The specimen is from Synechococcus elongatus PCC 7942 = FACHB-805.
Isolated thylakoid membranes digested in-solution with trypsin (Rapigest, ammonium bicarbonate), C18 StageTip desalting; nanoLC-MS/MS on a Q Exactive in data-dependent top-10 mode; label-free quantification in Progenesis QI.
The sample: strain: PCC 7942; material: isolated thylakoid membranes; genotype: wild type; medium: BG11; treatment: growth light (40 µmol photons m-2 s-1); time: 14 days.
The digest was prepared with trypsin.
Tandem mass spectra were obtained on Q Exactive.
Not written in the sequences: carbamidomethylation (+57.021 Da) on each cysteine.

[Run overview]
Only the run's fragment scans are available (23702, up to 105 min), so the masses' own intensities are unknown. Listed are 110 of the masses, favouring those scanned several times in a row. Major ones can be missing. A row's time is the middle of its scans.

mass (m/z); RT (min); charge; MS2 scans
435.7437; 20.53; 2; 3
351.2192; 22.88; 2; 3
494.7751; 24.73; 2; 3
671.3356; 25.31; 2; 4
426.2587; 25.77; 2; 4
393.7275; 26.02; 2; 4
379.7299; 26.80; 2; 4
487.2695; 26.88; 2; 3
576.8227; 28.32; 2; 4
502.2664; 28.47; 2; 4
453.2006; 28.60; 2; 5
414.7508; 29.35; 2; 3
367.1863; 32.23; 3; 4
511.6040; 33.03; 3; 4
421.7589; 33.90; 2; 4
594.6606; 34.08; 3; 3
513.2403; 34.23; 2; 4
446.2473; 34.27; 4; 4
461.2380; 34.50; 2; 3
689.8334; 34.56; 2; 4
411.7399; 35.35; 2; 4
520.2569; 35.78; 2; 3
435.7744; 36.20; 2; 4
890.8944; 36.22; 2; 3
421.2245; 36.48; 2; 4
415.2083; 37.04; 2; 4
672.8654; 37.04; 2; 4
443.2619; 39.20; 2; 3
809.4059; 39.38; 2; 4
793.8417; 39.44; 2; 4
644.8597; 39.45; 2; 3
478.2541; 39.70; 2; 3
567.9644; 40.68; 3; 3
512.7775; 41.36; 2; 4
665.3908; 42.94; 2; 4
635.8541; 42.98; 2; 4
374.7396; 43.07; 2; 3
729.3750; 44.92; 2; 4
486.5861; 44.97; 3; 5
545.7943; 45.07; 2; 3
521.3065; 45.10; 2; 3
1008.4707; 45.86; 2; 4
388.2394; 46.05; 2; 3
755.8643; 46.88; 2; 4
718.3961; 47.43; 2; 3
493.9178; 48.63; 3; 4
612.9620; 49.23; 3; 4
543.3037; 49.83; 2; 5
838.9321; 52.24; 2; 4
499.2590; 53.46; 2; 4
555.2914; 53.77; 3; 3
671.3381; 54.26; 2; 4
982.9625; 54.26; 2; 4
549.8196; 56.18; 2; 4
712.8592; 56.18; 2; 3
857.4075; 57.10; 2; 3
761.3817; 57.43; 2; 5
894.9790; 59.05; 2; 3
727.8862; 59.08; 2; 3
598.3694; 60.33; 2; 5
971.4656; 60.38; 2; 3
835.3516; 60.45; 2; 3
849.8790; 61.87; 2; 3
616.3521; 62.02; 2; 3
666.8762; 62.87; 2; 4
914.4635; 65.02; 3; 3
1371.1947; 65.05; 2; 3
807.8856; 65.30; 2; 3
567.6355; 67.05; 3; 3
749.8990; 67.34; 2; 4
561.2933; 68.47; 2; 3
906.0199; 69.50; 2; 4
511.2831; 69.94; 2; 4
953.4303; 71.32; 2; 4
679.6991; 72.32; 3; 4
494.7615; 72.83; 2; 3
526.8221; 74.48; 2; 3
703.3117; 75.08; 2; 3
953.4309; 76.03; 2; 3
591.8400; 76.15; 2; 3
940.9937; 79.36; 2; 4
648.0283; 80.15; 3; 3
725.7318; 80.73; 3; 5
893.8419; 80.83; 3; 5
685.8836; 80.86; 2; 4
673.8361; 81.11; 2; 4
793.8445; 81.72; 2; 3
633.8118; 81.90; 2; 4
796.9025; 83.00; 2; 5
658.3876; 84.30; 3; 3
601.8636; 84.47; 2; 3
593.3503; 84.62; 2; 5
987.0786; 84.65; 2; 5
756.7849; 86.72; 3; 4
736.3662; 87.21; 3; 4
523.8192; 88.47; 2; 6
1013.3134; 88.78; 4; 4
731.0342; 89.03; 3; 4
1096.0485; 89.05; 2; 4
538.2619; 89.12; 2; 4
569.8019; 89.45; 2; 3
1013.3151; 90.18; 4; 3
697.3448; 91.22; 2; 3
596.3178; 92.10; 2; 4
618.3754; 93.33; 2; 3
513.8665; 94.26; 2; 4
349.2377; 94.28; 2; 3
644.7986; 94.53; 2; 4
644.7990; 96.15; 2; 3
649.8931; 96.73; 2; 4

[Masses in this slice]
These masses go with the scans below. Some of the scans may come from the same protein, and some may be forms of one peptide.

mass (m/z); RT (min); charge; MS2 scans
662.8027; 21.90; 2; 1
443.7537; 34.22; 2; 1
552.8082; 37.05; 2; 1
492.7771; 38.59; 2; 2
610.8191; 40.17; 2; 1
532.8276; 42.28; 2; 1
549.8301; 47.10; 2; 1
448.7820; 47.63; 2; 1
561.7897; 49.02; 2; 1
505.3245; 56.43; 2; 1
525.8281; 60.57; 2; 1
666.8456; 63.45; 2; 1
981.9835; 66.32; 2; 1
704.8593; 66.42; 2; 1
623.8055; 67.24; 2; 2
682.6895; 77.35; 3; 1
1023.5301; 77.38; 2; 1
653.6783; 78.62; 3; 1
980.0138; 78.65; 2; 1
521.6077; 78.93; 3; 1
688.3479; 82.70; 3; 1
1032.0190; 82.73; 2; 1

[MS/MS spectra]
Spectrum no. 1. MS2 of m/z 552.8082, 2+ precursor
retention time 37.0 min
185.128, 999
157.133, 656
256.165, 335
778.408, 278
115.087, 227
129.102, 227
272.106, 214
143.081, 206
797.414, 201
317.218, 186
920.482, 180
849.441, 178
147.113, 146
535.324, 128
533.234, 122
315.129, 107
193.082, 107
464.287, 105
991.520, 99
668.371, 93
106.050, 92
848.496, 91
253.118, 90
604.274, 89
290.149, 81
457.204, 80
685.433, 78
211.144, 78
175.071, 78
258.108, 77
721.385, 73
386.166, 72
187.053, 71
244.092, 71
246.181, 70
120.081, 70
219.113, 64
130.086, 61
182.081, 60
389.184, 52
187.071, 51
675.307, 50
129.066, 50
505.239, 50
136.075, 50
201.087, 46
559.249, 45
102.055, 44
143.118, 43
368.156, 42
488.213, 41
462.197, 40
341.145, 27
Candidate sequences:
  IAAAGGEAFAVK (confidence 99%)
Fragment assignments: {"y1": 147.113, "y2": 246.181, "y3": 317.218, "y4": 464.287, "y5": 535.324, "y7": 721.385, "y8": 778.408, "y9": 849.441, "y10": 920.482, "y11": 991.520, "b2": 185.128, "b3": 256.165, "y1-H2O": 129.102, "y1-NH3": 130.086, "a2": 157.133, "AA-CO internal": 115.087, "AG internal": 129.066, "AA internal": 143.081, "GE internal": 187.071, "EA internal": 201.087, "AF internal": 219.113, "GGE internal": 244.092, "GEA internal": 258.108, "AFA internal": 290.149, "AGGE internal": 315.129, "imm. E": 102.055, "imm. F": 120.081}

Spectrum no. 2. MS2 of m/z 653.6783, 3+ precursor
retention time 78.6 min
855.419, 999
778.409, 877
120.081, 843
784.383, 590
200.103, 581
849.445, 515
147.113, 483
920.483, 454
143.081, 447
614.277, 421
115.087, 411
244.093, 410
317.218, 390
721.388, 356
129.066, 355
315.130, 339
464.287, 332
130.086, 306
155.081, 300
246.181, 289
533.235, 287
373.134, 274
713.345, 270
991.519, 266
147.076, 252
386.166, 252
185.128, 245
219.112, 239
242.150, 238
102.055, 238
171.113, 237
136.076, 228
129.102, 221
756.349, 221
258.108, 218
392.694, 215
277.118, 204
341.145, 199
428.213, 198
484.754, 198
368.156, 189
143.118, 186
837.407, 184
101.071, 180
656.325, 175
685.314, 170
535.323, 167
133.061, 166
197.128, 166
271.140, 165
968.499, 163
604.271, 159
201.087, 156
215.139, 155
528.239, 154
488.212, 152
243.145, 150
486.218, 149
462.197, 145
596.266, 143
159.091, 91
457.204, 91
Relative to scan 1, this peptide measures about 854.41 Da heavier. Recurring here: scan 1's y3, y4, y5, y7, y8, y9, y10 and y11.
Candidate sequences:
  AGAADEVVAAIAAAGGEAFAVK (confidence 99%)
Fragment assignments: {"y1": 147.113, "y2": 246.181, "y3": 317.218, "y4": 464.287, "y5": 535.323, "y7": 721.388, "y8": 778.409, "y9": 849.445, "y10": 920.483, "y11": 991.519, "b2": 129.066, "b3": 200.103, "b4": 271.140, "b5": 386.166, "b7": 614.277, "b8": 713.345, "b9": 784.383, "b10": 855.419, "b11": 968.499, "y1-H2O": 129.102, "y1-NH3": 130.086, "b5-H2O": 368.156, "b7-H2O": 596.266, "b10-H2O": 837.407, "a2": 101.071, "a4": 243.145, "AA-CO internal": 115.087, "AA internal": 143.081, "VA-CO internal": 143.118, "VA internal": 171.113, "AI internal": 185.128, "EA internal": 201.087, "AF internal": 219.112, "VAA internal": 242.150, "GGE internal": 244.093, "AAD internal": 258.108, "GAAD internal": 315.130, "imm. E": 102.055, "imm. F": 120.081}

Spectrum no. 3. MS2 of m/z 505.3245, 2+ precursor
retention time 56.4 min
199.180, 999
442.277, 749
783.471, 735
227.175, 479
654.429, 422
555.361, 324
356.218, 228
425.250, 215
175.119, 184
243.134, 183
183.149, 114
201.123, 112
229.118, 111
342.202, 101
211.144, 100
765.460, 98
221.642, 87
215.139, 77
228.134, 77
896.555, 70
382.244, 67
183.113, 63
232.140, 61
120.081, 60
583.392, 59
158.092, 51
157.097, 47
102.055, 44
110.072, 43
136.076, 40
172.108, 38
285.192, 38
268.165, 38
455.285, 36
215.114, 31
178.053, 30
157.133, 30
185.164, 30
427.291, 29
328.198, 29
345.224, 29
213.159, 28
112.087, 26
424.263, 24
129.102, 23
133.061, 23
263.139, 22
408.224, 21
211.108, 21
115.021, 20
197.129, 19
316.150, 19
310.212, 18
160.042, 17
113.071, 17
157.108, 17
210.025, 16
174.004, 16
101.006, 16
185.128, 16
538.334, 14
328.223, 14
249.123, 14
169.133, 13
Candidate sequences:
  LLEVIPLGR (confidence 99%)
Fragment assignments: {"y1": 175.119, "y2": 232.140, "y3": 345.224, "y4": 442.277, "y4^2": 221.642, "y5": 555.361, "y6": 654.429, "y7": 783.471, "y8": 896.555, "b2": 227.175, "b3": 356.218, "b4": 455.285, "y1-H2O": 157.108, "y1-NH3": 158.092, "y2-NH3": 215.114, "y3-NH3": 328.198, "y4-NH3": 425.250, "y5-NH3": 538.334, "y7-H2O": 765.460, "a2": 199.180, "a3": 328.223, "a4": 427.291, "IP-CO internal": 183.149, "VI-CO internal": 185.164, "EV-CO internal": 201.123, "EV-H2O internal": 211.108, "IP internal": 211.144, "VI internal": 213.159, "LE-CO internal": 215.139, "EV internal": 229.118, "LE internal": 243.134, "PLG internal": 268.165, "VIP internal": 310.212, "LEV internal": 342.202, "imm. E": 102.055, "imm. R-NH3": 112.087}

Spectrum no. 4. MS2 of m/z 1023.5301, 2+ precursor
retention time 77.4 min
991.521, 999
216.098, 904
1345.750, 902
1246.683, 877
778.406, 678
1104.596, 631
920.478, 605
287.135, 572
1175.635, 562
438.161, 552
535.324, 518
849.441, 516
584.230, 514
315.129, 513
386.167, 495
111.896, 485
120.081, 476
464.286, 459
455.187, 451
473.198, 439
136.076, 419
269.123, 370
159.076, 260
Relative to scan 2, this peptide measures about 87.03 Da heavier. Shared peaks include that scan's y4, y5, y8, y9, y10 and y11. Shifted by that mass: scan 2's b2 to 216.098 (b3 here), b3 to 287.135 (b4 here), b5 to 473.198 (b6 here).
Candidate sequences:
  SAGAADEVVAAIAAAGGEAFAVK (confidence 99%)
Fragment assignments: {"y4": 464.286, "y5": 535.324, "y8": 778.406, "y9": 849.441, "y10": 920.478, "y11": 991.521, "y12": 1104.596, "y13": 1175.635, "y14": 1246.683, "y15": 1345.750, "b2": 159.076, "b3": 216.098, "b4": 287.135, "b6": 473.198, "b4-H2O": 269.123, "b6-H2O": 455.187, "b7-H2O": 584.230, "GAAD internal": 315.129, "imm. F": 120.081}

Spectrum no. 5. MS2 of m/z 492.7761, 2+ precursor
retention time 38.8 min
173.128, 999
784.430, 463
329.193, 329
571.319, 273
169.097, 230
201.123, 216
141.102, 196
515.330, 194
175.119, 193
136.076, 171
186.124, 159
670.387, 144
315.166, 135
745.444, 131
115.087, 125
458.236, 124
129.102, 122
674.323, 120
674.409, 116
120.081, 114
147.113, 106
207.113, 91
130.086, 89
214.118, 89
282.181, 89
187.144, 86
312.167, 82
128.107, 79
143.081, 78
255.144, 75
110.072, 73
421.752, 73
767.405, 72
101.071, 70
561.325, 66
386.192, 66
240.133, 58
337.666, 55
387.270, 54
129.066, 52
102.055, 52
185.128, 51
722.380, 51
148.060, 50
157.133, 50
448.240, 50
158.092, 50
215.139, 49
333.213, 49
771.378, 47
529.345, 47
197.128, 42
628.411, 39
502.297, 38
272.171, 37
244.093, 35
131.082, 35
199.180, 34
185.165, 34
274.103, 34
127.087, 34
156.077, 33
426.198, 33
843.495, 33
Candidate sequences:
  SINVLEGPR (confidence 99%)
Fragment assignments: {"y1": 175.119, "y2": 272.171, "y3": 329.193, "y4": 458.236, "y5": 571.319, "y6": 670.387, "y7": 784.430, "b2": 201.123, "b3": 315.166, "y1-NH3": 158.092, "y2-NH3": 255.144, "y3-NH3": 312.167, "y7-NH3": 767.405, "a2": 173.128, "NV-CO internal": 186.124, "NV internal": 214.118, "imm. E": 102.055}

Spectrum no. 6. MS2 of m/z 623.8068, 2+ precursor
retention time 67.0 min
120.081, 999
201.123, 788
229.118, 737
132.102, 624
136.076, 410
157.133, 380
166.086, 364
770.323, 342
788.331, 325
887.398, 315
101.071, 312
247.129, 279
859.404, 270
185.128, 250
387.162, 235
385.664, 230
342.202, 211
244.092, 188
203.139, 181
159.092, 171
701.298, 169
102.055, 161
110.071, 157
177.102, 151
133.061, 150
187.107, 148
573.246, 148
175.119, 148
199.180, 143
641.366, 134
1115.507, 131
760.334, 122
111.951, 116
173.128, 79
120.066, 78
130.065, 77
Candidate sequences:
  RDDWQSVLDL (confidence 99%)
Fragment assignments: {"y1": 132.102, "y2": 247.129, "b3": 387.162, "b4": 573.246, "b5": 701.298, "b6": 788.331, "b7": 887.398, "b9": 1115.507, "y2-H2O": 229.118, "y3-H2O": 342.202, "b6-H2O": 770.323, "b6-H2O^2": 385.664, "a6": 760.334, "a7": 859.404, "SV internal": 187.107, "imm. Q": 101.071, "imm. W": 159.092}

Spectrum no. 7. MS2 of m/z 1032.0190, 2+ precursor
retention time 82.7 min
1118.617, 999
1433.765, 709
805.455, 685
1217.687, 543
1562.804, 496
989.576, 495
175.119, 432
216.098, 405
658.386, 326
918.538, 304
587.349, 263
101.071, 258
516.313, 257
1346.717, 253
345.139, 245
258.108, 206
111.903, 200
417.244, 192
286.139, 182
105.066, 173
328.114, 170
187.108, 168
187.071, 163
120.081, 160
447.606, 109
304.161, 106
Candidate sequences:
  ADVSQESEVEALFAAVIER (confidence 99%)
Fragment assignments: {"y1": 175.119, "y2": 304.161, "y3": 417.244, "y4": 516.313, "y5": 587.349, "y6": 658.386, "y7": 805.455, "y8": 918.538, "y9": 989.576, "y10": 1118.617, "y11": 1217.687, "y12": 1346.717, "y13": 1433.765, "y14": 1562.804, "b2": 187.071, "b3": 286.139, "VS internal": 187.108, "SQ internal": 216.098, "QE internal": 258.108, "SQE internal": 345.139, "imm. Q": 101.071, "imm. F": 120.081}

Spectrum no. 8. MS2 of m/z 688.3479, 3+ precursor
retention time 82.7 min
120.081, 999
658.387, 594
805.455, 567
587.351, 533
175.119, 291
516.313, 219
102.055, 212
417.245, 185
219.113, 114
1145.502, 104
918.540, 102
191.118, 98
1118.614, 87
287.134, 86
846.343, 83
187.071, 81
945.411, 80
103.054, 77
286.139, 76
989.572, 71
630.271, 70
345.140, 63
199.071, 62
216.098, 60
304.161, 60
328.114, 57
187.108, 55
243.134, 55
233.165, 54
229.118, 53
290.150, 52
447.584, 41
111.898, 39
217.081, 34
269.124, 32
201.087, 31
Same neutral mass as scan 7, at another charge and at about the same time. Shared peaks include that scan's y3, y4, y5, y6, y7, y8, y9 and y10.
Candidate sequences:
  ADVSQESEVEALFAAVIER (confidence 99%)
Fragment assignments: {"y1": 175.119, "y2": 304.161, "y3": 417.245, "y4": 516.313, "y5": 587.351, "y6": 658.387, "y7": 805.455, "y8": 918.540, "y9": 989.572, "y10": 1118.614, "b2": 187.071, "b3": 286.139, "b6": 630.271, "b8": 846.343, "b9": 945.411, "b11": 1145.502, "y2-NH3": 287.134, "VS internal": 187.108, "FA-CO internal": 191.118, "ES-H2O internal": 199.071, "EA internal": 201.087, "SQ internal": 216.098, "ES internal": 217.081, "FA internal": 219.113, "EV internal": 229.118, "IE internal": 243.134, "FAA internal": 290.150, "SQE internal": 345.140, "imm. E": 102.055, "imm. F": 120.081}

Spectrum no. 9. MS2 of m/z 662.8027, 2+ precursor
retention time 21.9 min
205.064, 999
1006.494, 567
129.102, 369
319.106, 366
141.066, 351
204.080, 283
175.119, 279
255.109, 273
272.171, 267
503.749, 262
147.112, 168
Candidate sequences:
  M(ox)GNPGQANYSAAK (confidence 80%)
  anything else (confidence 20%)
Fragment assignments: {"y1": 147.112, "y10": 1006.494, "y10^2": 503.749, "b2": 205.064, "b3": 319.106, "y1-H2O": 129.102, "b2-CH4SO": 141.066, "b3-CH4SO": 255.109}

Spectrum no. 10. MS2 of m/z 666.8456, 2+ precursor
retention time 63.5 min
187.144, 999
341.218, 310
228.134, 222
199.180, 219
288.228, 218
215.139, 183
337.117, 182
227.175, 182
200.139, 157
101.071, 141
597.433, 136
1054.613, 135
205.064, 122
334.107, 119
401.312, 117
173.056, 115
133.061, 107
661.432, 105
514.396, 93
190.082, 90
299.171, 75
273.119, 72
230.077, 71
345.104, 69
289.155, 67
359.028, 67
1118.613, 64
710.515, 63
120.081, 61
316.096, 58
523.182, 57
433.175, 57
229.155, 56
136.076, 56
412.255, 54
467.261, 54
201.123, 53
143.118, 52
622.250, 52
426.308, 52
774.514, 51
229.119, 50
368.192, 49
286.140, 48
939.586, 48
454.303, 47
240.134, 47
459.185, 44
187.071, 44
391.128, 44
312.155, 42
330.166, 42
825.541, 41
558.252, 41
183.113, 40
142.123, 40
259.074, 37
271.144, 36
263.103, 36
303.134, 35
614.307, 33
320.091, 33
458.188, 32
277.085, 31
Candidate sequences:
  IINIASVVGEM(ox)GN (confidence 99%)
Fragment assignments: {"y1": 133.061, "y2": 190.082, "y3": 337.117, "y5": 523.182, "y6": 622.250, "b2": 227.175, "b3": 341.218, "b4": 454.303, "y2-NH3": 173.056, "y3-CH4SO": 273.119, "y3-NH3": 320.091, "y5-CH4SO": 459.185, "y6-CH4SO": 558.252, "a2": 199.180, "a4": 426.308, "VGE internal": 286.140, "NIA internal": 299.171, "GEM(ox)-H2O internal": 316.096, "GEM(ox) internal": 334.107, "GEM(ox)G internal": 391.128, "INIA internal": 412.255, "VGEM(ox) internal": 433.175}

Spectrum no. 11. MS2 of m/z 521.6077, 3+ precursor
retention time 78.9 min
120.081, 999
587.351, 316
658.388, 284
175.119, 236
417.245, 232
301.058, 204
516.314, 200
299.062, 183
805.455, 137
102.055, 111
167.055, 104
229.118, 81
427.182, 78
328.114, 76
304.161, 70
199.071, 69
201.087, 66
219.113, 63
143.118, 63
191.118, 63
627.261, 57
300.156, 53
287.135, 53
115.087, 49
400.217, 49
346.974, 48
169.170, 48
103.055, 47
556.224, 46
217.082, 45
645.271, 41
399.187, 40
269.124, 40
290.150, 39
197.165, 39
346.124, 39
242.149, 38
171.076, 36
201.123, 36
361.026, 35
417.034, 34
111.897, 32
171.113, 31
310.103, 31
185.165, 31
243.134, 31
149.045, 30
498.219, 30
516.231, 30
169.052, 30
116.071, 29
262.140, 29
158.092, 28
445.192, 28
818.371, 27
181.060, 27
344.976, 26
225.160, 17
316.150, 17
Compared with scan 8, the neutral mass is about 500.22 Da lighter. Recurring here: that scan's y1, y2, y3, y4, y5, y6 and y7. Moved by the same mass: that scan's b8 to 346.124 (b3 here), b9 to 445.192 (b4 here), b11 to 645.271 (b6 here).
Candidate sequences:
  ESEVEALFAAVIER (confidence 99%)
Fragment assignments: {"y1": 175.119, "y2": 304.161, "y3": 417.245, "y4": 516.314, "y5": 587.351, "y6": 658.388, "y7": 805.455, "b2": 217.082, "b3": 346.124, "b4": 445.192, "b6": 645.271, "y1-NH3": 158.092, "y2-NH3": 287.135, "y3-NH3": 400.217, "b2-H2O": 199.071, "b3-H2O": 328.114, "b4-H2O": 427.182, "b5-H2O": 556.224, "b6-H2O": 627.261, "a1": 102.055, "AV-CO internal": 143.118, "AV internal": 171.113, "FA-CO internal": 191.118, "EA internal": 201.087, "EV-CO internal": 201.123, "FA internal": 219.113, "EV internal": 229.118, "AAV internal": 242.149, "IE internal": 243.134, "FAA internal": 290.150, "VEA internal": 300.156, "SEV internal": 316.150, "imm. F": 120.081}

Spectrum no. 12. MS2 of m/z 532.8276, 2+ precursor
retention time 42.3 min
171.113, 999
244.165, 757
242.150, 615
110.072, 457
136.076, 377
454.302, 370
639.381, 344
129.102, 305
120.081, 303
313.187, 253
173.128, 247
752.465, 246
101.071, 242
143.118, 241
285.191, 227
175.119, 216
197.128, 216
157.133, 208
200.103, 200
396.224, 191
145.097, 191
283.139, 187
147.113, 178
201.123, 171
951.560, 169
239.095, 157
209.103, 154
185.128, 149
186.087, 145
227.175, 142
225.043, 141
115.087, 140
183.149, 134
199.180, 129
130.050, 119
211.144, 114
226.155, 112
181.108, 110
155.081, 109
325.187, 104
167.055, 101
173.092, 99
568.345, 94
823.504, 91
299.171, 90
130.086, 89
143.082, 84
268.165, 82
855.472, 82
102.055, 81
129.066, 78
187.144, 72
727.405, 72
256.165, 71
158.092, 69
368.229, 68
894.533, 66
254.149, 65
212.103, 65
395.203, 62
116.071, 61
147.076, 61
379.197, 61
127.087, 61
Candidate sequences:
  LGAAIANPLPK (confidence 99%)
Fragment assignments: {"y1": 147.113, "y2": 244.165, "y4": 454.302, "y5": 568.345, "y6": 639.381, "y7": 752.465, "y8": 823.504, "y9": 894.533, "y10": 951.560, "b2": 171.113, "b3": 242.150, "b4": 313.187, "y1-H2O": 129.102, "y1-NH3": 130.086, "y2-H2O": 226.155, "a2": 143.118, "a4": 285.191, "GAA internal": 200.103, "AAI internal": 256.165, "ANP internal": 283.139, "IAN internal": 299.171, "NPL internal": 325.187, "IANP internal": 396.224}

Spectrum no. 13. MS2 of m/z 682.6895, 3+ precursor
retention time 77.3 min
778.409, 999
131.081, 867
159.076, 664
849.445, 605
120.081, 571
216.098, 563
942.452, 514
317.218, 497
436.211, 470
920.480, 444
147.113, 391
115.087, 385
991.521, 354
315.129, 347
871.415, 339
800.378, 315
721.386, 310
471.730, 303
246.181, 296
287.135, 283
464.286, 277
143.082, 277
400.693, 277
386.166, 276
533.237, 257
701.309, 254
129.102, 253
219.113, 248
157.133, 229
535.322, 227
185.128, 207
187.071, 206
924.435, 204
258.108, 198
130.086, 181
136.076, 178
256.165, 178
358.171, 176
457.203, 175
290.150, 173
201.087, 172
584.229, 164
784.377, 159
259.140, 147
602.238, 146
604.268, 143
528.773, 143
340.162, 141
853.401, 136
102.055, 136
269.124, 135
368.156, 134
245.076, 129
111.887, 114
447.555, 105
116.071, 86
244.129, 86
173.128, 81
The same neutral mass as scan 4, in a different charge state and at about the same time. Recurring here: scan 4's b3, b4, y4, y5, y8, y9, y10 and y11.
Candidate sequences:
  SAGAADEVVAAIAAAGGEAFAVK (confidence 99%)
Fragment assignments: {"y1": 147.113, "y2": 246.181, "y3": 317.218, "y4": 464.286, "y5": 535.322, "y7": 721.386, "y8": 778.409, "y9": 849.445, "y10": 920.480, "y11": 991.521, "b2": 159.076, "b3": 216.098, "b4": 287.135, "b5": 358.171, "b7": 602.238, "b8": 701.309, "b9": 800.378, "b10": 871.415, "b11": 942.452, "y1-H2O": 129.102, "y1-NH3": 130.086, "b4-H2O": 269.124, "b5-H2O": 340.162, "b7-H2O": 584.229, "b10-H2O": 853.401, "b11-H2O": 924.435, "a2": 131.081, "a4": 259.140, "AA-CO internal": 115.087, "AA internal": 143.082, "AI-CO internal": 157.133, "AI internal": 185.128, "AD internal": 187.071, "EA internal": 201.087, "AF internal": 219.113, "DE internal": 245.076, "AAI internal": 256.165, "AAD internal": 258.108, "AFA internal": 290.150, "GAAD internal": 315.129, "imm. E": 102.055, "imm. F": 120.081}

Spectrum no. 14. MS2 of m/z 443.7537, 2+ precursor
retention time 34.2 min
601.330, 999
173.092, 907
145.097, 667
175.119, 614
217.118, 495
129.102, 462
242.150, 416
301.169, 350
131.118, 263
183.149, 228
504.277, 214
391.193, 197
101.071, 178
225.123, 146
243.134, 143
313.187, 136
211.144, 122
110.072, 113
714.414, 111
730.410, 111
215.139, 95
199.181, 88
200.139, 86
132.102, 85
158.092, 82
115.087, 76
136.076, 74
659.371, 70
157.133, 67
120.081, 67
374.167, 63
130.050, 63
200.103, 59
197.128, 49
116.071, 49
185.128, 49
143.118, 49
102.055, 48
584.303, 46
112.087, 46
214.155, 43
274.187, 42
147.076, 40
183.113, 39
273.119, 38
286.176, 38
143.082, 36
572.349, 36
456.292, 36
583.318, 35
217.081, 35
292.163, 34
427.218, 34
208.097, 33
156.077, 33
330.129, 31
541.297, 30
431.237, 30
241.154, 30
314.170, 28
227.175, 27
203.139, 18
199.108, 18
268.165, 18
Candidate sequences:
  TALPLTDR (confidence 99%)
Fragment assignments: {"y1": 175.119, "y3": 391.193, "y4": 504.277, "y5": 601.330, "y5^2": 301.169, "y6": 714.414, "b2": 173.092, "b3": 286.176, "y1-NH3": 158.092, "y2-NH3": 273.119, "y3-NH3": 374.167, "y5-H2O": 583.318, "y5-NH3": 584.303, "y5-H2O^2": 292.163, "b3-H2O": 268.165, "a2": 145.097, "AL-CO internal": 157.133, "LP-CO internal": 183.149, "AL internal": 185.128, "LT-H2O internal": 197.128, "LP internal": 211.144, "LT internal": 215.139, "TD internal": 217.081, "PLTD internal": 427.218, "imm. R-NH3": 112.087}

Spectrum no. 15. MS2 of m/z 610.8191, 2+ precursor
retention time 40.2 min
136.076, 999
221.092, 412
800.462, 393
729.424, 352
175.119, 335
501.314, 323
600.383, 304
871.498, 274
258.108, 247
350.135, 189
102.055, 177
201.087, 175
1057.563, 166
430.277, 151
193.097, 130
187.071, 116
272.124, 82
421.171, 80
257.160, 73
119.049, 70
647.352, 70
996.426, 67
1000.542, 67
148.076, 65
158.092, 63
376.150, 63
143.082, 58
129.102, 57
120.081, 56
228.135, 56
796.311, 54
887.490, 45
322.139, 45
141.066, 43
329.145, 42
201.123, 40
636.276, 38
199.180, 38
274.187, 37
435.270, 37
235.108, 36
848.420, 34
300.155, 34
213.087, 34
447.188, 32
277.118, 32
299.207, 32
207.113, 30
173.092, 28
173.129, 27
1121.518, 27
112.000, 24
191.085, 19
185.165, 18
Candidate sequences:
  YGEAAEVAGVVR (confidence 99%)
Fragment assignments: {"y1": 175.119, "y2": 274.187, "y4": 430.277, "y5": 501.314, "y6": 600.383, "y7": 729.424, "y8": 800.462, "y9": 871.498, "y10": 1000.542, "y11": 1057.563, "b2": 221.092, "b3": 350.135, "b4": 421.171, "y1-NH3": 158.092, "y2-NH3": 257.160, "a2": 193.097, "a3": 322.139, "AA internal": 143.082, "EA-CO internal": 173.092, "GE internal": 187.071, "EA internal": 201.087, "VAG internal": 228.135, "GEA internal": 258.108, "EAA internal": 272.124, "AEV internal": 300.155, "GEAA internal": 329.145, "imm. E": 102.055, "imm. Y": 136.076}

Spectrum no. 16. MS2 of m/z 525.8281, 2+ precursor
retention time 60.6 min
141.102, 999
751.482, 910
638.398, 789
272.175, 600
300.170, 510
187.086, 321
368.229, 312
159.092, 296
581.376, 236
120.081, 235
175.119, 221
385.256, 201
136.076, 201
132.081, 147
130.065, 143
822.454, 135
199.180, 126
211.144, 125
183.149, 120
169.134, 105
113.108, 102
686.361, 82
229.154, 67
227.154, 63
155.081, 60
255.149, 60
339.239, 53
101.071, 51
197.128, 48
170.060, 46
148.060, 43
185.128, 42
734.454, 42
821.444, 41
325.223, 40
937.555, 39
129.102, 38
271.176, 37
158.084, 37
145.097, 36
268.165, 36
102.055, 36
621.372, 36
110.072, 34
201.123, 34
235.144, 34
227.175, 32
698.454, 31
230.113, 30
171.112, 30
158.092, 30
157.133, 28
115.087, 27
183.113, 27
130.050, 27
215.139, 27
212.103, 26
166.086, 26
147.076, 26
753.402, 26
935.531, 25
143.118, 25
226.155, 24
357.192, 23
Candidate sequences:
  LWLGPVPIR (confidence 99%)
Fragment assignments: {"y1": 175.119, "y3": 385.256, "y5": 581.376, "y6": 638.398, "y7": 751.482, "y8": 937.555, "b2": 300.170, "y1-NH3": 158.092, "y2-NH3": 271.176, "y3-NH3": 368.229, "y6-NH3": 621.372, "y7-NH3": 734.454, "a2": 272.175, "LG-CO internal": 143.118, "GP internal": 155.081, "PV-CO internal": 169.134, "LG internal": 171.112, "PI-CO internal": 183.149, "PV internal": 197.128, "PI internal": 211.144, "LGP internal": 268.165, "WLG internal": 357.192, "imm. W": 159.092}

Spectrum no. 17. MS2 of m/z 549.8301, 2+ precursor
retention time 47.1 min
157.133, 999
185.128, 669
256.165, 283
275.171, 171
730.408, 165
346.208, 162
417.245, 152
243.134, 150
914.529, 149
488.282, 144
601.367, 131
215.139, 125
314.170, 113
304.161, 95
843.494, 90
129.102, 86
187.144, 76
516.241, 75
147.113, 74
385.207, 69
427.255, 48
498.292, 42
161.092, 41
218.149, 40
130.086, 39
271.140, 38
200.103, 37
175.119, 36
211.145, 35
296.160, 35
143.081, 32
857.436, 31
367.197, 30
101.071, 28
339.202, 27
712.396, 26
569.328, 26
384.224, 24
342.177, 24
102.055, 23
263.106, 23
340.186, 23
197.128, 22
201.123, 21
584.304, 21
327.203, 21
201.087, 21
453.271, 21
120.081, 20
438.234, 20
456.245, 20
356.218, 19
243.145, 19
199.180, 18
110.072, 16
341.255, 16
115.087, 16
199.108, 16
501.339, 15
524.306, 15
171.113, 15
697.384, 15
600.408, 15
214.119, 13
Candidate sequences:
  AIALELAAAGAK (confidence 99%)
Fragment assignments: {"y1": 147.113, "y2": 218.149, "y3": 275.171, "y4": 346.208, "y5": 417.245, "y6": 488.282, "y7": 601.367, "y8": 730.408, "y9": 843.494, "y10": 914.529, "b2": 185.128, "b3": 256.165, "b5": 498.292, "y1-H2O": 129.102, "y1-NH3": 130.086, "y2-NH3": 201.123, "y8-H2O": 712.396, "a2": 157.133, "AA-CO internal": 115.087, "AA internal": 143.081, "AAG internal": 200.103, "AAA internal": 214.119, "LE-CO internal": 215.139, "LE internal": 243.134, "AAAG internal": 271.140, "ALE-H2O internal": 296.160, "ALE internal": 314.170, "LAAA internal": 327.203, "LEL internal": 356.218, "ELAA internal": 385.207, "IALE internal": 427.255, "imm. E": 102.055}

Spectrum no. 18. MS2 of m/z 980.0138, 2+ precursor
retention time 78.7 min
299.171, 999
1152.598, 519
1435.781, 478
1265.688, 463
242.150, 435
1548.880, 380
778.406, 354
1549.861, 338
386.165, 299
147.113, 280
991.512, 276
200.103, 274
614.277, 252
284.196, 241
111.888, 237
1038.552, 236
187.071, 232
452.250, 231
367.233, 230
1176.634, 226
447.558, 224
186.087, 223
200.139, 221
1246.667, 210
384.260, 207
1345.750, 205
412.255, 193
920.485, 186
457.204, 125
Same neutral mass as scan 2, at another charge and at about the same time. The peaks in common include that scan's b3, b5, b7, y1, y8, y10 and y11.
Candidate sequences:
  AGAADEVVAAIAAAGGEAFAVK (confidence 90%)
Fragment assignments: {"y1": 147.113, "y8": 778.406, "y10": 920.485, "y11": 991.512, "y14": 1246.667, "y15": 1345.750, "b3": 200.103, "b5": 386.165, "b7": 614.277, "AGG internal": 186.087, "VAA internal": 242.150}

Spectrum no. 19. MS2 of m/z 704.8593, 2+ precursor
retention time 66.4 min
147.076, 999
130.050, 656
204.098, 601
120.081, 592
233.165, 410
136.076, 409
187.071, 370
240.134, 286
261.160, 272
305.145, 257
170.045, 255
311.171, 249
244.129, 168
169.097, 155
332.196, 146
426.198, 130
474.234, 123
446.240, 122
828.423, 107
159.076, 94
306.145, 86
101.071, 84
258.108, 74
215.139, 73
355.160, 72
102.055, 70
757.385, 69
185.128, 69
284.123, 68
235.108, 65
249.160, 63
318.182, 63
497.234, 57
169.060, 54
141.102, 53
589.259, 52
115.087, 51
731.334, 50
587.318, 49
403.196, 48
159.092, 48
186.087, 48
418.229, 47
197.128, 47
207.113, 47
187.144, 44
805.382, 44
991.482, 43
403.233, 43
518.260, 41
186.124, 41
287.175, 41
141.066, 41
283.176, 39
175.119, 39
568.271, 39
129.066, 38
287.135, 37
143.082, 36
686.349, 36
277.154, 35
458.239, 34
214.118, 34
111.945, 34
Candidate sequences:
  FLAADPAAAYITGQ (confidence 99%)
Fragment assignments: {"y1": 147.076, "y2": 204.098, "y3": 305.145, "y4": 418.229, "b2": 261.160, "b3": 332.196, "b4": 403.233, "b5": 518.260, "b7": 686.349, "b8": 757.385, "b9": 828.423, "b10": 991.482, "y1-H2O": 129.066, "y1-NH3": 130.050, "y2-H2O": 186.087, "y2-NH3": 187.071, "y3-H2O": 287.135, "a2": 233.165, "AA-CO internal": 115.087, "TG-H2O internal": 141.066, "PA-CO internal": 141.102, "AA internal": 143.082, "TG internal": 159.076, "PA internal": 169.097, "LA internal": 185.128, "IT-CO internal": 187.144, "IT-H2O internal": 197.128, "AY-CO internal": 207.113, "AAA internal": 214.118, "IT internal": 215.139, "AY internal": 235.108, "PAA internal": 240.134, "YI-CO internal": 249.160, "AAD internal": 258.108, "YI internal": 277.154, "ADP internal": 284.123, "AAY internal": 306.145, "PAAA internal": 311.171, "AADP internal": 355.160, "PAAAY internal": 474.234, "PAAAYI internal": 587.318, "imm. Q": 101.071, "imm. F": 120.081, "imm. Y": 136.076}

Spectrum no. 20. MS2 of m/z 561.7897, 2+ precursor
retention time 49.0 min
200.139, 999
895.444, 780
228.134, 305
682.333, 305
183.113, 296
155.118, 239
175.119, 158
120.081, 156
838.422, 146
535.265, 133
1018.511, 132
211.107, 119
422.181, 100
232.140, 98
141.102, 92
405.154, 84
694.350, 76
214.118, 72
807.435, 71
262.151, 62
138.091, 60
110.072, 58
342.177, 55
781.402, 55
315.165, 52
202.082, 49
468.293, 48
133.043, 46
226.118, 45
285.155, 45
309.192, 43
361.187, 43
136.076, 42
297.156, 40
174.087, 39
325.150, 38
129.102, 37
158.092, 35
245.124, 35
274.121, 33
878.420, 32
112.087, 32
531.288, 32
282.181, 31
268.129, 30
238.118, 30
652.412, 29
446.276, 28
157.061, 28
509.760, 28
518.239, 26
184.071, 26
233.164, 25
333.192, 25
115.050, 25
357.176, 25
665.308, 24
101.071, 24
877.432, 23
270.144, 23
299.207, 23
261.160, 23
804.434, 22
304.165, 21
Candidate sequences:
  NLGGVFLCSR (confidence 99%)
Fragment assignments: {"y1": 175.119, "y2": 262.151, "y3": 422.181, "y4": 535.265, "y5": 682.333, "y6": 781.402, "y7": 838.422, "y8": 895.444, "b2": 228.134, "b3": 285.155, "b4": 342.177, "y1-NH3": 158.092, "y2-NH3": 245.124, "y3-NH3": 405.154, "y4-NH3": 518.239, "y5-NH3": 665.308, "y8-H2O": 877.432, "y8-NH3": 878.420, "b2-NH3": 211.107, "b3-NH3": 268.129, "b4-NH3": 325.150, "a2": 200.139, "GG internal": 115.050, "GGV internal": 214.118, "FL-CO internal": 233.164, "FL internal": 261.160, "LC internal": 274.121, "GVF internal": 304.165, "GGVF internal": 361.187, "imm. R-NH3": 112.087, "imm. F": 120.081, "imm. C(cam)": 133.043}

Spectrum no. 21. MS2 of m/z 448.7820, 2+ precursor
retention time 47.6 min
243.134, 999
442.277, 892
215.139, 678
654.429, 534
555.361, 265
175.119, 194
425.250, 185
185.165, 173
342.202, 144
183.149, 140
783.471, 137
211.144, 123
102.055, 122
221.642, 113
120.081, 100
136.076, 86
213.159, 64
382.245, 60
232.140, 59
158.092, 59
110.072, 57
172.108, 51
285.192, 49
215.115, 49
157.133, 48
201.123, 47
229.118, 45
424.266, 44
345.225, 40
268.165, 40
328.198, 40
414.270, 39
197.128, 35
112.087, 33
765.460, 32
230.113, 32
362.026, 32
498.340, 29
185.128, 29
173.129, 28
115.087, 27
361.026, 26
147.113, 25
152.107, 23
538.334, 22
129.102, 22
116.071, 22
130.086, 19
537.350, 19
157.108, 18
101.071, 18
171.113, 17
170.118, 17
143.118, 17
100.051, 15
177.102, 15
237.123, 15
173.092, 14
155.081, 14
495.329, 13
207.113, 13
Compared with scan 3, this peptide measures about 113.09 Da lighter. Shared peaks include scan 3's y1, y2, y3, y4, y4^2, y5, y6 and y7. Shifted by that mass: scan 3's b3 to 243.134 (b2 here), b4 to 342.202 (b3 here).
Candidate sequences:
  LEVIPLGR (confidence 99%)
Fragment assignments: {"y1": 175.119, "y2": 232.140, "y3": 345.225, "y4": 442.277, "y4^2": 221.642, "y5": 555.361, "y6": 654.429, "y7": 783.471, "b2": 243.134, "b3": 342.202, "y1-H2O": 157.108, "y1-NH3": 158.092, "y2-NH3": 215.115, "y3-NH3": 328.198, "y4-H2O": 424.266, "y4-NH3": 425.250, "y5-NH3": 538.334, "y7-H2O": 765.460, "a2": 215.139, "LG-CO internal": 143.118, "LG internal": 171.113, "IP-CO internal": 183.149, "VI-CO internal": 185.165, "EV-CO internal": 201.123, "IP internal": 211.144, "VI internal": 213.159, "EV internal": 229.118, "PLG internal": 268.165, "imm. E": 102.055, "imm. R-NH3": 112.087}

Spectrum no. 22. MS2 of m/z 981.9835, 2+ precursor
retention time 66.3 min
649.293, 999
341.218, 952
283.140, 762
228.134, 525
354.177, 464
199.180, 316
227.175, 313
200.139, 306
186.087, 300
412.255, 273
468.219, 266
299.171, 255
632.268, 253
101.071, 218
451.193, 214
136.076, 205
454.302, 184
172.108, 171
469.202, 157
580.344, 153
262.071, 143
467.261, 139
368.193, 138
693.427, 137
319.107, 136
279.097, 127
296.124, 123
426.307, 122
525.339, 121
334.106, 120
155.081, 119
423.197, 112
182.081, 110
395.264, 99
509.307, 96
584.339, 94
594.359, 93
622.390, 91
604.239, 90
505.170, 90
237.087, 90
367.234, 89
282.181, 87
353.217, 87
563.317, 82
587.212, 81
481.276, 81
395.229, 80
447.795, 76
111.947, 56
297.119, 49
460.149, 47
Compared with scan 10, the neutral mass is about 630.28 Da heavier. Recurring here: scan 10's b2, b3 and b4.
Candidate sequences:
  IINIASVVGEM(ox)GNPGQANY (confidence 90%)
Fragment assignments: {"y1": 182.081, "y2": 296.124, "y6": 649.293, "b2": 227.175, "b3": 341.218, "b4": 454.302, "b5": 525.339, "y2-NH3": 279.097, "y6-NH3": 632.268, "b6-H2O": 594.359, "b7-H2O": 693.427, "a2": 199.180, "a4": 426.307, "PGQ internal": 283.140, "NIA internal": 299.171, "M(ox)GN internal": 319.107, "GEM(ox) internal": 334.106, "PGQA internal": 354.177, "INIA internal": 412.255, "PGQAN internal": 468.219, "imm. Q": 101.071, "imm. Y": 136.076}

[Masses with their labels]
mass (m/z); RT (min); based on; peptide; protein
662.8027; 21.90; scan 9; M(ox)GNPGQANYSAAK (uncertain); 3-oxoacyl-[acyl-carrier-protein] reductase (Q31QF3), if the peptide is right
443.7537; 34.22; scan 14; TALPLTDR; 3-oxoacyl-[acyl-carrier-protein] reductase (Q31QF3)
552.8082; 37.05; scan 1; IAAAGGEAFAVK; 3-oxoacyl-[acyl-carrier-protein] reductase (Q31QF3)
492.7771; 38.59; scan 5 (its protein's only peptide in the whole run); SINVLEGPR; ANL06 (Q8KUW7) (rests on one peptide)
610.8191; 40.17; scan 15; YGEAAEVAGVVR; 3-oxoacyl-[acyl-carrier-protein] reductase (Q31QF3)
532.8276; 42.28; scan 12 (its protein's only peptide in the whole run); LGAAIANPLPK; murG (rests on one peptide)
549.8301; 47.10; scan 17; AIALELAAAGAK; 3-oxoacyl-[acyl-carrier-protein] reductase (Q31QF3)
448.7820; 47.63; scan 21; LEVIPLGR; 3-oxoacyl-[acyl-carrier-protein] reductase (Q31QF3)
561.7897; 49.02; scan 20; NLGGVFLCSR; 3-oxoacyl-[acyl-carrier-protein] reductase (Q31QF3)
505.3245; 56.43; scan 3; LLEVIPLGR; 3-oxoacyl-[acyl-carrier-protein] reductase (Q31QF3)
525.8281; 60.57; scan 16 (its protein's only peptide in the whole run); LWLGPVPIR; Coenzyme Q-binding protein COQ10 START domain-containing protein (Q935Y1) (rests on one peptide)
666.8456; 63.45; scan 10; IINIASVVGEM(ox)GN; 3-oxoacyl-[acyl-carrier-protein] reductase (Q31QF3)
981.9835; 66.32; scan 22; IINIASVVGEM(ox)GNPGQANY; 3-oxoacyl-[acyl-carrier-protein] reductase (Q31QF3)
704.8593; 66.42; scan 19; FLAADPAAAYITGQ; 3-oxoacyl-[acyl-carrier-protein] reductase (Q31QF3)
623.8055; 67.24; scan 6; RDDWQSVLDL; 3-oxoacyl-[acyl-carrier-protein] reductase (Q31QF3)
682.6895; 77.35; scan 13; SAGAADEVVAAIAAAGGEAFAVK; 3-oxoacyl-[acyl-carrier-protein] reductase (Q31QF3)
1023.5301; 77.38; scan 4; SAGAADEVVAAIAAAGGEAFAVK; 3-oxoacyl-[acyl-carrier-protein] reductase (Q31QF3)
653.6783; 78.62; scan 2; AGAADEVVAAIAAAGGEAFAVK; 3-oxoacyl-[acyl-carrier-protein] reductase (Q31QF3)
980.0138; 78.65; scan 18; AGAADEVVAAIAAAGGEAFAVK; 3-oxoacyl-[acyl-carrier-protein] reductase (Q31QF3)
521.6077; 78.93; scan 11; ESEVEALFAAVIER; 3-oxoacyl-[acyl-carrier-protein] reductase (Q31QF3)
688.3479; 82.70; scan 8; ADVSQESEVEALFAAVIER; 3-oxoacyl-[acyl-carrier-protein] reductase (Q31QF3)
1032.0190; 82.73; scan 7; ADVSQESEVEALFAAVIER; 3-oxoacyl-[acyl-carrier-protein] reductase (Q31QF3)

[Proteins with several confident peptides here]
- Scans 1, 2, 3, 4, 6, 7, 8, 10, 11, 13, 14, 15, 17, 18, 19, 20, 21 and 22: 15 peptides of 3-oxoacyl-[acyl-carrier-protein] reductase (Synpcc7942_0684, Q31QF3). These scans cover residues 2-9, 23-34, 42-83, 107-126, 140-158 and 204-238 of its 249 residues. Scan 9 may belong here too.